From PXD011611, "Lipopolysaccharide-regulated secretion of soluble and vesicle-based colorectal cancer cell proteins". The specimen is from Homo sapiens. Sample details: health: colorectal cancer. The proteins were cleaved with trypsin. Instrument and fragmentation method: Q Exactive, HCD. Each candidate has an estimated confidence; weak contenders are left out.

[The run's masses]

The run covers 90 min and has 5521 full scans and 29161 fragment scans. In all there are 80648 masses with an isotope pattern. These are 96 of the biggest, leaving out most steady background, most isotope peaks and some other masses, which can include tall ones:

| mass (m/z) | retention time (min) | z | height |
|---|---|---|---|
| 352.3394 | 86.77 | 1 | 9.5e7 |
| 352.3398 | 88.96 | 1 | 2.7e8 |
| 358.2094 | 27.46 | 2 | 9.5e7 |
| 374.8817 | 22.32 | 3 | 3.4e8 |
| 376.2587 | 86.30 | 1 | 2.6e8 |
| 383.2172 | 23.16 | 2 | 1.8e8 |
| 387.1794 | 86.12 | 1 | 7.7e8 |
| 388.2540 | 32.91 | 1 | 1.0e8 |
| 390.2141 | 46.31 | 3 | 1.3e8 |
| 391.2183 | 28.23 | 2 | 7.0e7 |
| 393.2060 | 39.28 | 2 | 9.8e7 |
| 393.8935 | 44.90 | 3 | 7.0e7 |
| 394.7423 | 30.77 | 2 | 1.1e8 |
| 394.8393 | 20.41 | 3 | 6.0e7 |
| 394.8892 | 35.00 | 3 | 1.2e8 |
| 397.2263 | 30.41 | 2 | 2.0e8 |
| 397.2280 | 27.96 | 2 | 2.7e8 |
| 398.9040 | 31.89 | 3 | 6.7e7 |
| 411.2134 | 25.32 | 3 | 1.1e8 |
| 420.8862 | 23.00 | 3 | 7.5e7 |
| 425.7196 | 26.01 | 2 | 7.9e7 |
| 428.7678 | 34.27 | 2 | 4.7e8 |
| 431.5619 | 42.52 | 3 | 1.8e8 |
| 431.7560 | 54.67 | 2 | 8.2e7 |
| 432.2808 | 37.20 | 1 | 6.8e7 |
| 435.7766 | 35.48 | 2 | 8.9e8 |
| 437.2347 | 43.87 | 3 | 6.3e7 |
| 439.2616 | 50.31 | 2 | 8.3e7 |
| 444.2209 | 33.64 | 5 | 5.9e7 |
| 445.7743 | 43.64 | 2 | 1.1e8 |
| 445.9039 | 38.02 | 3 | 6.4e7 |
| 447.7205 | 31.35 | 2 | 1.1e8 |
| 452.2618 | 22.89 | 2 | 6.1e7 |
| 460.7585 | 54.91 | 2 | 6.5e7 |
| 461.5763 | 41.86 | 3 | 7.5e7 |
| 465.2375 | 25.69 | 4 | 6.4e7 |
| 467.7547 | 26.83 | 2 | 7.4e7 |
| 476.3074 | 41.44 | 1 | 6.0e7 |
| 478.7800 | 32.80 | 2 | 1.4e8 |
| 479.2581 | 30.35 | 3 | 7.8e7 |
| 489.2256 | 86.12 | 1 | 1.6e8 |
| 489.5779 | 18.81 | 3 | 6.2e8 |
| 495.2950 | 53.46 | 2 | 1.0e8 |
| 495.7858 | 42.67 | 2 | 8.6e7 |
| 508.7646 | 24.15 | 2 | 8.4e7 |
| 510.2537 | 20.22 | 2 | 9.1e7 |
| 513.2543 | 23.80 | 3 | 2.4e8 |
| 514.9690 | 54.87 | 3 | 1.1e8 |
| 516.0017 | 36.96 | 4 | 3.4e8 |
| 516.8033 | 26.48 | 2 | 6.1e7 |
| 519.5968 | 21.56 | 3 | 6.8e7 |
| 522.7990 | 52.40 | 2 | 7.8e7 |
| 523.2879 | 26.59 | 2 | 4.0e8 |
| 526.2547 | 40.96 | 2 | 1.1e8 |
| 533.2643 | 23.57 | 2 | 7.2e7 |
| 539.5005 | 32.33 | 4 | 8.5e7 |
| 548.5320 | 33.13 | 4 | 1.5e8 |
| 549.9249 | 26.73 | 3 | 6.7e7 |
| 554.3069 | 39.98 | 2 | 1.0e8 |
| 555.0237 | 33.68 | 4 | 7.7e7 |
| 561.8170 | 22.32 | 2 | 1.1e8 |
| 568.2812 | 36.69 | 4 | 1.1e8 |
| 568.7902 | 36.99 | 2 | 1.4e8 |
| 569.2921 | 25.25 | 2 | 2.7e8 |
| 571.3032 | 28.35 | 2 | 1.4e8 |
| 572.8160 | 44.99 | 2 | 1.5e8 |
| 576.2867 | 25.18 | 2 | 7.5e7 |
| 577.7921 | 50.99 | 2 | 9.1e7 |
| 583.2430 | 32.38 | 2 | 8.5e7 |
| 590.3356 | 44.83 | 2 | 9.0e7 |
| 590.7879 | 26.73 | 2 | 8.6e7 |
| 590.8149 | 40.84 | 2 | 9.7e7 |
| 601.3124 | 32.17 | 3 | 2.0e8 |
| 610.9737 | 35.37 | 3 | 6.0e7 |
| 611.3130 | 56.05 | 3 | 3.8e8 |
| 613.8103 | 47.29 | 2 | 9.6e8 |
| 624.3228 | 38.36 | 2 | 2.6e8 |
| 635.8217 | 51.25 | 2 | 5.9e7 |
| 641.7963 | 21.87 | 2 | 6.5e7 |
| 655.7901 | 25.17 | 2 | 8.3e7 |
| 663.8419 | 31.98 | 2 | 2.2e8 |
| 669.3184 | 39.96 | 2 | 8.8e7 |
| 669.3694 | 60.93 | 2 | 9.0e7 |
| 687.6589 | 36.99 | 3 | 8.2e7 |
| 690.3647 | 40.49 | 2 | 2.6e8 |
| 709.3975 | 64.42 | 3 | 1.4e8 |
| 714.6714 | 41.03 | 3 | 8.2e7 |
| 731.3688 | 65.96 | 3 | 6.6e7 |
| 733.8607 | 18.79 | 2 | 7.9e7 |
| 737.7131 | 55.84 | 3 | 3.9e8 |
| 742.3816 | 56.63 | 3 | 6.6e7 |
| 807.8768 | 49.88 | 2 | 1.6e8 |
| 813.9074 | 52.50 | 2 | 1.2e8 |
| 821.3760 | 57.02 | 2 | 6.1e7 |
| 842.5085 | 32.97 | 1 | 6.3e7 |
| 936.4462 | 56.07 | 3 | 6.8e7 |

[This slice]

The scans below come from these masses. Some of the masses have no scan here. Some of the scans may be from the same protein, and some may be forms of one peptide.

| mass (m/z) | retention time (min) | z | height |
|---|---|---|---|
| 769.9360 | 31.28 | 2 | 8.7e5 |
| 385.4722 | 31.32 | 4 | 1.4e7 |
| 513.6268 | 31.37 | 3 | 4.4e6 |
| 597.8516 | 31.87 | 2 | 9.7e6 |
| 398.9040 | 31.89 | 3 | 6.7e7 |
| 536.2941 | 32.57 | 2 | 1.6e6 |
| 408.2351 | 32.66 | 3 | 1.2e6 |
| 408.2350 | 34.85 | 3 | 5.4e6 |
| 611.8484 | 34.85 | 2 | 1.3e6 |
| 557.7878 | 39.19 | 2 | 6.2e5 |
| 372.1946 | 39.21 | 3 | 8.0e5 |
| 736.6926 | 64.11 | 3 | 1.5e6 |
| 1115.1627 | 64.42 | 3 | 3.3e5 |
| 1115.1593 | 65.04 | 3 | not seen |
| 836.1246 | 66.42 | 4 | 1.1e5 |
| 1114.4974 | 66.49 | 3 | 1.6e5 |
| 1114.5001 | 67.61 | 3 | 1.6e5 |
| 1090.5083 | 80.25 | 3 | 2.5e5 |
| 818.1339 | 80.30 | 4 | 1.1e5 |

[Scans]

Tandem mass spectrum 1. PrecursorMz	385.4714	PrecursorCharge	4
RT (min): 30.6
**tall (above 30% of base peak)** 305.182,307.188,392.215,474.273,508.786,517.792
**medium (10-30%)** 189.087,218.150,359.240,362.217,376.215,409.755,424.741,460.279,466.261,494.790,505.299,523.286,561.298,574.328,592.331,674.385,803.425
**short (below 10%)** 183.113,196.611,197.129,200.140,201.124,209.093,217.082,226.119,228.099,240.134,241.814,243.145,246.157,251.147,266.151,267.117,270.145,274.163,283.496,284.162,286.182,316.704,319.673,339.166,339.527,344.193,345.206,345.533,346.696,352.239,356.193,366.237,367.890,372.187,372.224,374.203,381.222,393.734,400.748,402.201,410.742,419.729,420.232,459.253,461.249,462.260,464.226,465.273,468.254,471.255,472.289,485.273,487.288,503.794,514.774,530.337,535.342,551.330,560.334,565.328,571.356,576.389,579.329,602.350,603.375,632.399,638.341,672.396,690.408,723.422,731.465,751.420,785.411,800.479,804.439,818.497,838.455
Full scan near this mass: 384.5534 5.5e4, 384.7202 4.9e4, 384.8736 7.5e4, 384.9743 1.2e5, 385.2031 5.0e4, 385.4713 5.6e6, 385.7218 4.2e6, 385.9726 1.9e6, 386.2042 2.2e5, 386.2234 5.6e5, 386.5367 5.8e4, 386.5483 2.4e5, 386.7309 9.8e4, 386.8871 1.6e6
Match: SEKHRLPVSLSSAK
Assignment confidence: 0.99
Source protein: Fibroblast growth factor 19 (FGF19, O95750)
Labelled peaks:
189.09	a2
196.61	y4++
197.13	int. PV
200.14	y2-H2O
201.12	y2-NH3
217.08	b2
218.15	y2
251.15	b6+++
266.15	int. PVS-H2O
283.50	b7+++
284.16	int. PVS
305.18	y3
319.67	b5++
345.53	b9+++
374.20	y4-H2O
376.22	b6++
392.22	y4
424.74	b7++
464.23	b4-H2O
465.27	b8-H2O++
474.27	b8++
487.29	y5-H2O
505.30	y5
508.79	b9-H2O++
517.79	b9++
565.33	b10-H2O++
574.33	b10++
592.33	y6
638.34	b5
751.42	b6

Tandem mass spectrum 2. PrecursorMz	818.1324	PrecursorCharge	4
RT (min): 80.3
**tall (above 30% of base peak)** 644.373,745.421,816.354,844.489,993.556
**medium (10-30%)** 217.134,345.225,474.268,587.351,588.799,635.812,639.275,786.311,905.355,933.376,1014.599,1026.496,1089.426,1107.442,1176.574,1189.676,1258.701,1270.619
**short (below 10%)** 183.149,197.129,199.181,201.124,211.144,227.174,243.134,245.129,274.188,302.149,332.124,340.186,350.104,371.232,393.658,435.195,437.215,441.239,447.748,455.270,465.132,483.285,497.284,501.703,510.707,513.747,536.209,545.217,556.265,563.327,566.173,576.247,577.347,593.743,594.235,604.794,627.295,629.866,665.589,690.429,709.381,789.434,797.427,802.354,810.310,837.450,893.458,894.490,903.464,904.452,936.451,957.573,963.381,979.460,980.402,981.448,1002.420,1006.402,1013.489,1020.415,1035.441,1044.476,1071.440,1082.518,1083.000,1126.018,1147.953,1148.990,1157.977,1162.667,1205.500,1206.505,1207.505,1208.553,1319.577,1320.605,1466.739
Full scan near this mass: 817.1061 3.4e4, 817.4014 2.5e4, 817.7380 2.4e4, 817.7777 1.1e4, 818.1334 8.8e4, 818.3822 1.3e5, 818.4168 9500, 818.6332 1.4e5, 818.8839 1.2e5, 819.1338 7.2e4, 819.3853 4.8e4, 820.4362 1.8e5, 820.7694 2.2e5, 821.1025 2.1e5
Match: GHLESDM[Oxidation]FSSPLETDSM[Oxidation]DPFGLVTGLEAVR
Assignment confidence: 0.99
Source protein: Fibroblast growth factor 19 (FGF19, O95750)
Labelled peaks:
183.15	int. PL-CO
201.12	int. VT
211.14	int. PL
217.13	int. PF-CO
243.13	int. LE
245.13	int. PF
274.19	y2
302.15	int. PFG
340.19	int. PLE
345.23	y3
350.10	int. SDM[Oxidation]
371.23	int. GLVT
393.66	b7++
437.22	b4
465.13	int. DSM[Oxidation]D
474.27	y4
501.70	b9-H2O++
510.71	b9++
545.22	b10-H2O++
556.27	int. PLETD
587.35	y5
593.74	b11-H2O++
629.87	y12++
639.28	b6
644.37	y6
745.42	y7
786.31	b7
844.49	y8
933.38	b8
957.57	y9
1006.40	b18++
1014.60	y10
1020.42	b9
1089.43	b10-H2O
1107.44	b10

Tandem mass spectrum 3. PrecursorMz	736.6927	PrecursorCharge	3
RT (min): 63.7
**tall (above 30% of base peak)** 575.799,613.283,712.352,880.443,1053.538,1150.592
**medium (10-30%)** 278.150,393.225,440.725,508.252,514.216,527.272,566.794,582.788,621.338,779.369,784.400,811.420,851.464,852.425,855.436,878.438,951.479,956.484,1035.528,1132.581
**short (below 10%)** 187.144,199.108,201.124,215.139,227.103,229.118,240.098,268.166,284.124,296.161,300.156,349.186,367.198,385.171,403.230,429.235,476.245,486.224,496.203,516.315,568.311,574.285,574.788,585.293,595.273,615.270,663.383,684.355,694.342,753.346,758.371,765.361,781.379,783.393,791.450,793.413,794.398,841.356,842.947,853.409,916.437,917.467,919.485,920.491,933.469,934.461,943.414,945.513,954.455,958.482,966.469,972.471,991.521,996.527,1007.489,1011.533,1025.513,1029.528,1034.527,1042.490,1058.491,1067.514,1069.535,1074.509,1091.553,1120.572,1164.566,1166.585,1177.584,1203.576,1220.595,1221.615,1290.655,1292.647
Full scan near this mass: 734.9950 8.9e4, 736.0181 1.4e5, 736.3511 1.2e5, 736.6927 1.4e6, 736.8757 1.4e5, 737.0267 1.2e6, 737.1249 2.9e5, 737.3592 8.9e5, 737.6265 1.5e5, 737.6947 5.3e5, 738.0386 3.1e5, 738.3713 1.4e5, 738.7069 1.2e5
Match: unassigned

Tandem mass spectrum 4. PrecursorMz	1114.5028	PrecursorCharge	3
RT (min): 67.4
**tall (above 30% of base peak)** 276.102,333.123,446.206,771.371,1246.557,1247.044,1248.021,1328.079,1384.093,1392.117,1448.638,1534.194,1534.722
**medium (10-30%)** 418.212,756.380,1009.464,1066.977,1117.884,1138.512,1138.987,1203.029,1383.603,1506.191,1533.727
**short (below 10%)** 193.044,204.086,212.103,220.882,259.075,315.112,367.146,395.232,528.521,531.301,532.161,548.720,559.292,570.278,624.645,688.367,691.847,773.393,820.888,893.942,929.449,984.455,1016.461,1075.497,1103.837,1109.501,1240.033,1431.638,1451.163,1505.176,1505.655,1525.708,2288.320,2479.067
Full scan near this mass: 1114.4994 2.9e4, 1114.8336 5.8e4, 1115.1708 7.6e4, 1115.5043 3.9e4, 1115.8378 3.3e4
Match: M[Oxidation]QGLLQYSEE[Methyl]DC[Carbamidomethyl]AFEEEIRPDGYNVYR
Assignment confidence: 0.80
Runners-up: M[Oxidation]QGLLQYSE[Methyl]EDC[Carbamidomethyl]AFEEEIRPDGYNVYR (0.05)
Source protein: Fibroblast growth factor 19 (FGF19, O95750)
Labelled peaks (first sequence):
212.10	b2-CH4SO
259.08	b2-NH3
276.10	b2
315.11	b3-H2O
333.12	b3
418.21	a4
446.21	b4
531.30	a5
559.29	b5
570.28	y9++
771.37	y6
929.45	y15++
1009.46	y16++
1066.98	y17++
1138.51	y18++
1203.03	y19++
1246.56	y20++
1328.08	y21++
1383.60	y22-NH3++
1392.12	y22++
1448.64	y23++
1505.18	y24++

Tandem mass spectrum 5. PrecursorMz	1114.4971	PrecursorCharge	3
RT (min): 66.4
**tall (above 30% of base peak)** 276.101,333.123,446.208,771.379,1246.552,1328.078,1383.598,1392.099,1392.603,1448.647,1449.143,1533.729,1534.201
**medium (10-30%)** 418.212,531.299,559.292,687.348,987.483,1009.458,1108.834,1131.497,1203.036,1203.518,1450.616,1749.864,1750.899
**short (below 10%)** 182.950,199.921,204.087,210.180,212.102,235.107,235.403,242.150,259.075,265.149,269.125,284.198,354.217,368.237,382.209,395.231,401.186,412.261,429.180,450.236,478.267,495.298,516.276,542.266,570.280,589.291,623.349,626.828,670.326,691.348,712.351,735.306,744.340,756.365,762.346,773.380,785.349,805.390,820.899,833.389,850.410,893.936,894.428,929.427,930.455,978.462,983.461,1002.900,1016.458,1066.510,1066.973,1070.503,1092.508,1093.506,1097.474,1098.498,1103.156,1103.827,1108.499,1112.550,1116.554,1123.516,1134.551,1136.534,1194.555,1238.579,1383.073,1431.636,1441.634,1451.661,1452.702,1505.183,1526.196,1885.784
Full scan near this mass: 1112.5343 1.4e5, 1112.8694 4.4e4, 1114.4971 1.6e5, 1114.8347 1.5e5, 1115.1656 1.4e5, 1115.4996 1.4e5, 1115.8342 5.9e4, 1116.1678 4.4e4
Match: M[Oxidation]QGLLQYSE[Methyl]EDC[Carbamidomethyl]AFEEEIRPDGYNVYR
Assignment confidence: 0.85
Runners-up: other (0.15)
Source protein: Fibroblast growth factor 19 (FGF19, O95750)
Labelled peaks:
212.10	b2-CH4SO
242.15	int. LQ
259.08	b2-NH3
269.13	b3-CH4SO
276.10	b2
284.20	int. GLL
333.12	b3
382.21	b4-CH4SO
418.21	a4
429.18	b4-NH3
446.21	b4
531.30	a5
542.27	b5-NH3
559.29	b5
570.28	y9++
623.35	b6-CH4SO
626.83	y10++
670.33	b6-NH3
687.35	b6
691.35	y11++
771.38	y6
833.39	b7-NH3
850.41	b7
893.94	y14++
983.46	y8
1009.46	y16++
1066.97	y17++
1108.50	p-H2O+++
1108.83	p-NH3+++
1131.50	y18++
1203.04	y19++
1246.55	y20++
1328.08	y21++
1383.60	y22-NH3++
1392.10	y22++
1392.60	y22++ M+1
1448.65	y23++
1449.14	y23++ M+1
1505.18	y24++

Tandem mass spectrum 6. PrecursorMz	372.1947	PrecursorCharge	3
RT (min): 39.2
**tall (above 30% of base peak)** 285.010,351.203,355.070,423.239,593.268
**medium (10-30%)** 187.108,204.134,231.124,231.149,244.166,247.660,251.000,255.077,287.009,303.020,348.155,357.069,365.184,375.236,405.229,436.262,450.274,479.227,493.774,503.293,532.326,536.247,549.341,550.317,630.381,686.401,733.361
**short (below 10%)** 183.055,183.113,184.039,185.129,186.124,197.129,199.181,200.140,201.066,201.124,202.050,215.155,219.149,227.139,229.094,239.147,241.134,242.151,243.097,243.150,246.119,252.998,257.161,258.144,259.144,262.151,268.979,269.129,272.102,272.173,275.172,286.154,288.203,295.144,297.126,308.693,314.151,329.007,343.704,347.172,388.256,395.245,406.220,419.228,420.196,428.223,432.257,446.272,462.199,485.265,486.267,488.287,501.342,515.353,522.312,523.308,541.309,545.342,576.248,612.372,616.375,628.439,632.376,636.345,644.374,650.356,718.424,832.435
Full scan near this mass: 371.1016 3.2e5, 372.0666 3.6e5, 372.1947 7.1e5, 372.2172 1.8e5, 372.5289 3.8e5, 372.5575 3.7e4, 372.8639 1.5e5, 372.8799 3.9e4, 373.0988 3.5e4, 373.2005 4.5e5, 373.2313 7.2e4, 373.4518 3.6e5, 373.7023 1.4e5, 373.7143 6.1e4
Match: SRYEGFLSR
Assignment confidence: 0.90
Source protein: Isoform 2 of Testicular acid phosphatase (ACP4, Q9BZG2-2)
Labelled peaks:
262.15	y2
375.24	y3
536.25	b4
576.25	b5-NH3
593.27	b5

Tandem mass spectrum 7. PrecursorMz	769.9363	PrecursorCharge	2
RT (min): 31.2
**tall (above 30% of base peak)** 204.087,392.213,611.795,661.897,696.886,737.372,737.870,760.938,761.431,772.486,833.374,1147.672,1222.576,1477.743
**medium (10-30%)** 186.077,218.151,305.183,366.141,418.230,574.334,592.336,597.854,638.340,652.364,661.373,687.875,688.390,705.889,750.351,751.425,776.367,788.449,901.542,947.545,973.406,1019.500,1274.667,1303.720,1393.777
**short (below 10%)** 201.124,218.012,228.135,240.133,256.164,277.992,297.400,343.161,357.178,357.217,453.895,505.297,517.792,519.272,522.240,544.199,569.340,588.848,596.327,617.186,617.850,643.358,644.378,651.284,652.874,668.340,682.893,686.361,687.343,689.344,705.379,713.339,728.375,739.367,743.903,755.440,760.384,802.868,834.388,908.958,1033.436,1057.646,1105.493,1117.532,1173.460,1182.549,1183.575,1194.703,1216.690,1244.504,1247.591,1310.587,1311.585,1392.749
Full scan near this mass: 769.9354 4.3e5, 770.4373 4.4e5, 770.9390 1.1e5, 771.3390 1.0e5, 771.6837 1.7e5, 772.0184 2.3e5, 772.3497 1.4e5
Same neutral mass as scan 1, at another charge. Shared peaks include that scan's b6, b9++, b10++, y2, y3, y4, y5 and y6.
Match: SEKHRLPVSLSSAK
Assignment confidence: 0.99
Source protein: Fibroblast growth factor 19 (FGF19, O95750)
Labelled peaks:
201.12	y2-NH3
218.15	y2
305.18	y3
392.21	y4
505.30	y5
517.79	b9++
574.33	b10++
588.85	y11-H2O++
592.34	y6
597.85	y11++
617.85	b11++
638.34	b5
652.36	b12-H2O++
661.37	b12++
661.90	y12++
687.88	b13-H2O++
696.89	b13++
751.43	b6
760.94	p-H2O++
761.43	p-NH3++
788.45	y8
901.54	y9
947.55	b8
1057.65	y10
1147.67	b10
1194.70	y11
1216.69	b11-H2O
1303.72	b12-H2O
1392.75	b13

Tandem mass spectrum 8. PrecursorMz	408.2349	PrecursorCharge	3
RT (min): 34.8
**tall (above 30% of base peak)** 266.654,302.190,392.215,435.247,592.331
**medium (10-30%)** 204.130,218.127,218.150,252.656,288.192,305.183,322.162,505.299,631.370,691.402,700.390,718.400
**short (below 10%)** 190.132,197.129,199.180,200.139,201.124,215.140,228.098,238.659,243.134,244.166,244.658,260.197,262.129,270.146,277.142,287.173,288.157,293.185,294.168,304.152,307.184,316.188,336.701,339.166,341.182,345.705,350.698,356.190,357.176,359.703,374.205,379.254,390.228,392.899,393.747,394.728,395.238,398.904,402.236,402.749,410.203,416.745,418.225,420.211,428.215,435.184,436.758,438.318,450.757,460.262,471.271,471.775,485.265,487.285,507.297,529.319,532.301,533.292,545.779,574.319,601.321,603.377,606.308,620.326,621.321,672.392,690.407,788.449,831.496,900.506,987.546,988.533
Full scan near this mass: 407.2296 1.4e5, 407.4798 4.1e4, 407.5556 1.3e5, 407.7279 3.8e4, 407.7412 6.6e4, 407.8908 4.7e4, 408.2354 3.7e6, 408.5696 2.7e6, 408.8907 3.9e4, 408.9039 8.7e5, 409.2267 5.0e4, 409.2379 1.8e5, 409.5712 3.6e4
Against scan 1, this peptide measures about 316.17 Da lighter. Recurring here: scan 1's y2, y3, y4, y5 and y6. Shifted by that mass, divided by the ion's charge: that scan's b5 to 322.16 (b2 here), b6 to 435.25 (b3 here), b6++ to 218.13 (b3++ here), b7++ to 266.65 (b4++ here), b8++ to 316.19 (b5++ here).
Match: [Formyl]-HRLPVSLSSAK
Assignment confidence: 0.90
Source protein: Fibroblast growth factor 19 (FGF19, O95750)
Labelled peaks:
197.13	int. PV
200.14	y2-H2O
201.12	y2-NH3
218.13	b3++
218.15	y2
266.65	b4++
287.17	y3-H2O
288.16	y3-NH3
294.17	a2
304.15	b2-H2O
305.18	y3
307.18	b5-H2O++
316.19	b5++
322.16	b2
350.70	b6-H2O++
359.70	b6++
374.21	y4-H2O
392.22	y4
394.73	y8++
402.24	p-H2O+++
418.23	b3-NH3
435.25	b3
450.76	b8-H2O++
487.29	y5-H2O
505.30	y5
529.32	y10++
532.30	b4
574.32	y6-H2O
592.33	y6
603.38	a5
631.37	b5
690.41	a6
691.40	y7
700.39	b6-H2O
718.40	b6
788.45	y8
900.51	b8-H2O
987.55	b9-H2O

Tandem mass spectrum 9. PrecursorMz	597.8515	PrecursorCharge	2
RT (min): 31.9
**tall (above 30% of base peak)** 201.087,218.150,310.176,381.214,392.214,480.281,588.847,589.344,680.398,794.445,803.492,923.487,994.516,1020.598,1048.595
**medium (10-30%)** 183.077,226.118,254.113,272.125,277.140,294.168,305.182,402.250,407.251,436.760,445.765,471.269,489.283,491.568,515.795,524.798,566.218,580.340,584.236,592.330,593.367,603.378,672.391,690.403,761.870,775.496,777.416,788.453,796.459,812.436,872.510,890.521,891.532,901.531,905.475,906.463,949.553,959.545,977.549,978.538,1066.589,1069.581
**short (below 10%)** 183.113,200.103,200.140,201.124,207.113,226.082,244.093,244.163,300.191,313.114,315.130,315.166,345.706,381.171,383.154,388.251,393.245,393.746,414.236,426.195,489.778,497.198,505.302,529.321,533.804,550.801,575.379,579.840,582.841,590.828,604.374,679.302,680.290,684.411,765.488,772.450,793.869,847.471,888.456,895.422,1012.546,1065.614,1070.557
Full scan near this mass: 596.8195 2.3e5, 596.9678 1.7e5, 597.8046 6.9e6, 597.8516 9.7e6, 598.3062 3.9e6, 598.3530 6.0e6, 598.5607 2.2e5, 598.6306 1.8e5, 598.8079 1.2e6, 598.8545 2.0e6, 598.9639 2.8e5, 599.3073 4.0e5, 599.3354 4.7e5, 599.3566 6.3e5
Relative to scan 8, the neutral mass is about 27.99 Da lighter. Shared peaks include scan 8's y2, y3, y4, y5, y6, y8 and y10++. Shifted by that mass, divided by the ion's charge: that scan's b2 to 294.17, b3 to 407.25, b5 to 603.38, b6 to 690.40, b6++ to 345.71.
Match: HRLPVSLSSAK
Assignment confidence: 0.99
Source protein: Fibroblast growth factor 19 (FGF19, O95750)
Labelled peaks:
200.14	y2-H2O
201.12	y2-NH3
218.15	y2
277.14	b2-NH3
294.17	b2
300.19	int. VSL
305.18	y3
345.71	b6++
392.21	y4
393.25	b7-H2O++
402.25	b7++
407.25	b3
436.76	b8-H2O++
445.77	b8++
489.28	b9++
505.30	y5
515.80	b10-H2O++
524.80	b10++
529.32	y10++
575.38	a5
588.85	p-H2O++
589.34	p-NH3++
592.33	y6
603.38	b5
672.39	b6-H2O
690.40	b6
775.50	a7
788.45	y8
803.49	b7
872.51	b8-H2O
890.52	b8
901.53	y9
949.55	a9
959.55	b9-H2O
977.55	b9
1020.60	a10
1048.60	b10

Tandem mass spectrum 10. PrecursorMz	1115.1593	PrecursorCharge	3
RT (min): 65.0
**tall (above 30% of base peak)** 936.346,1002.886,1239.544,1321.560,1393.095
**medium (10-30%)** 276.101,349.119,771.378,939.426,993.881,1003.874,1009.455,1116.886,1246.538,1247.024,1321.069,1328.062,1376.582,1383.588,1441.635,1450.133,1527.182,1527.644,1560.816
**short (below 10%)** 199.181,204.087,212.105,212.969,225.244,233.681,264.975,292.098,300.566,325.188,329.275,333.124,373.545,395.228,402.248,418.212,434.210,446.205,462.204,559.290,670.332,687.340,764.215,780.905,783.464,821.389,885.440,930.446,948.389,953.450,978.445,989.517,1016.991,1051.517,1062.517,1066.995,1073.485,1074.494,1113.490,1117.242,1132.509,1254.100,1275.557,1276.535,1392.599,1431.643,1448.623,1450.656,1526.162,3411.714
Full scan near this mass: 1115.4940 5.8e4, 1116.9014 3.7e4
Match: M[Dioxidation]QGLLQYSEEDC[Carbamidomethyl]AFEEEIRPDGYNVYR
Assignment confidence: 0.40
Runners-up: other (0.60)
Source protein: Fibroblast growth factor 19 (FGF19, O95750), if the peptide is right
Labelled peaks:
292.10	b2
349.12	b3
434.21	a4
462.20	b4
771.38	y6
953.45	b8
1009.46	y16++
1239.54	y20++
1321.07	y21++
1321.56	y21++ M+1
1376.58	y22-NH3++
1441.64	y23++

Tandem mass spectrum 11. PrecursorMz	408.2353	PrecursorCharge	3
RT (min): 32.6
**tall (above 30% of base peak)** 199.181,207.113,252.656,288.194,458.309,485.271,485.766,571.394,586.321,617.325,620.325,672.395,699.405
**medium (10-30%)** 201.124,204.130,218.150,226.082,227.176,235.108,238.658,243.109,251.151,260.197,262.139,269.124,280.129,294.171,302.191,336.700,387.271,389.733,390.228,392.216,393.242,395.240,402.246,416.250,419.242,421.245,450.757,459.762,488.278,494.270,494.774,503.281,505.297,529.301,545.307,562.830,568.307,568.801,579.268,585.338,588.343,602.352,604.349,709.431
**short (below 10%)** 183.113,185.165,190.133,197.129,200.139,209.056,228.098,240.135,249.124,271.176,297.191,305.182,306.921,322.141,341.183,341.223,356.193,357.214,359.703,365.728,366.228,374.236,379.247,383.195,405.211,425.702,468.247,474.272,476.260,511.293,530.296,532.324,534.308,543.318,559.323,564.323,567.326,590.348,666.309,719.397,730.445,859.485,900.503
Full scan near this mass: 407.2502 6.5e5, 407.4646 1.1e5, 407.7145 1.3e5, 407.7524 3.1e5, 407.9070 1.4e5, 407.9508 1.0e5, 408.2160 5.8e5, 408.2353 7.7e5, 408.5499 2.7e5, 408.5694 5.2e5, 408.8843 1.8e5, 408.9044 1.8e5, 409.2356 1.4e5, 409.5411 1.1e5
Same precursor as scan 8, but 2 min earlier. A modification may sit on another residue here, which would move the fragments between the two sites. Shared peaks include scan 8's b6++, y2, y3, y4 and y5.
Match: HRLPVS[Formyl]LSSAK
Assignment confidence: 0.90
Source protein: Fibroblast growth factor 19 (FGF19, O95750)
Labelled peaks:
200.14	y2-H2O
201.12	y2-NH3
204.13	b3++
218.15	y2
252.66	b4++
294.17	b2
302.19	b5++
305.18	y3
359.70	b6++
390.23	b3-NH3
392.22	y4
416.25	b7++
450.76	b8-H2O++
459.76	b8++
488.28	y5-NH3
494.27	b9-H2O++
494.77	b9-NH3++
503.28	b9++
505.30	y5
534.31	y10-H2O++
543.32	y10++
620.33	y6
719.40	y7
900.50	b8-H2O

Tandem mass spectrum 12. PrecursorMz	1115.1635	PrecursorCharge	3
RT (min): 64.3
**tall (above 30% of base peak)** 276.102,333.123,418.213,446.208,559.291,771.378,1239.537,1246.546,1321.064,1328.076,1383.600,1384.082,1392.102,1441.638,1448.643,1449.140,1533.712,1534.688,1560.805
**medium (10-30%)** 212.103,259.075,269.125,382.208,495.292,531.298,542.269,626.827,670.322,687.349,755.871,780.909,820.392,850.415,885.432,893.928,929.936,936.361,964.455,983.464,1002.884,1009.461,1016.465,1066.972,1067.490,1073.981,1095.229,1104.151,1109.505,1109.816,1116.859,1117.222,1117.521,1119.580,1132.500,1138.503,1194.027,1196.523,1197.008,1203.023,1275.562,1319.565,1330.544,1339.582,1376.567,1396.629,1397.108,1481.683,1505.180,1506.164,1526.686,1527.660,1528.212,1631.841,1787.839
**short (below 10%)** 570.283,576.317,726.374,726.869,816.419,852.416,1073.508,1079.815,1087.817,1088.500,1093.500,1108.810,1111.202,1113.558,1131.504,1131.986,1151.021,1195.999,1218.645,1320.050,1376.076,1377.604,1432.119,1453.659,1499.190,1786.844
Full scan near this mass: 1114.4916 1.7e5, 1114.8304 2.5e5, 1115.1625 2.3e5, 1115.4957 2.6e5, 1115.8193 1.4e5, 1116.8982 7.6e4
Match: unidentified

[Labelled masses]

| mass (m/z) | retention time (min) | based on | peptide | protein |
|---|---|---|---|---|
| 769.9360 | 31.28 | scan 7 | SEKHRLPVSLSSAK | FGF19 |
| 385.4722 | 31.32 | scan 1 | SEKHRLPVSLSSAK | FGF19 |
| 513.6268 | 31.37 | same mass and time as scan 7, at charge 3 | SEKHRLPVSLSSAK | FGF19 |
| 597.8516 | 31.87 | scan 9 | HRLPVSLSSAK | FGF19 |
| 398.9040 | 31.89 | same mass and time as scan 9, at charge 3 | HRLPVSLSSAK | FGF19 |
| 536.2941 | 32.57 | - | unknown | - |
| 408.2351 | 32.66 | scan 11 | HRLPVS[Formyl]LSSAK | FGF19 |
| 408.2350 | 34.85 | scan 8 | [Formyl]-HRLPVSLSSAK | FGF19 |
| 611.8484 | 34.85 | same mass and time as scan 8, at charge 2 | [Formyl]-HRLPVSLSSAK | FGF19 |
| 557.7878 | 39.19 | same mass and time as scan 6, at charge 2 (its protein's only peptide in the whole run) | SRYEGFLSR | ACP4 (rests on one peptide) |
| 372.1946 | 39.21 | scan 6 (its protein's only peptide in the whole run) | SRYEGFLSR | ACP4 (rests on one peptide) |
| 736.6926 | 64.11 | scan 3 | unknown | - |
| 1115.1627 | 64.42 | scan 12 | unknown | - |
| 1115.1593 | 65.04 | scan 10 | M[Dioxidation]QGLLQYSEEDC[Carbamidomethyl]AFEEEIRPDGYNVYR (only a guess) | FGF19, if the peptide is right |
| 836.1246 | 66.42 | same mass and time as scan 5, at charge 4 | M[Oxidation]QGLLQYSE[Methyl]EDC[Carbamidomethyl]AFEEEIRPDGYNVYR | FGF19 |
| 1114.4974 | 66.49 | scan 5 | M[Oxidation]QGLLQYSE[Methyl]EDC[Carbamidomethyl]AFEEEIRPDGYNVYR | FGF19 |
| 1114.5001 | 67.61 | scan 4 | M[Oxidation]QGLLQYSEE[Methyl]DC[Carbamidomethyl]AFEEEIRPDGYNVYR (site uncertain) | FGF19 |
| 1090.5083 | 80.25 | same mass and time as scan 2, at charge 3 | GHLESDM[Oxidation]FSSPLETDSM[Oxidation]DPFGLVTGLEAVR | FGF19 |
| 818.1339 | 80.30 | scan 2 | GHLESDM[Oxidation]FSSPLETDSM[Oxidation]DPFGLVTGLEAVR | FGF19 |

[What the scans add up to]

- Scans 1, 2, 4, 5, 7, 8, 9 and 11: 4 peptides of Fibroblast growth factor 19 (FGF19, O95750). These scans cover residues 109-149 and 181-210 of its 216 residues. Scan 10 may belong here too.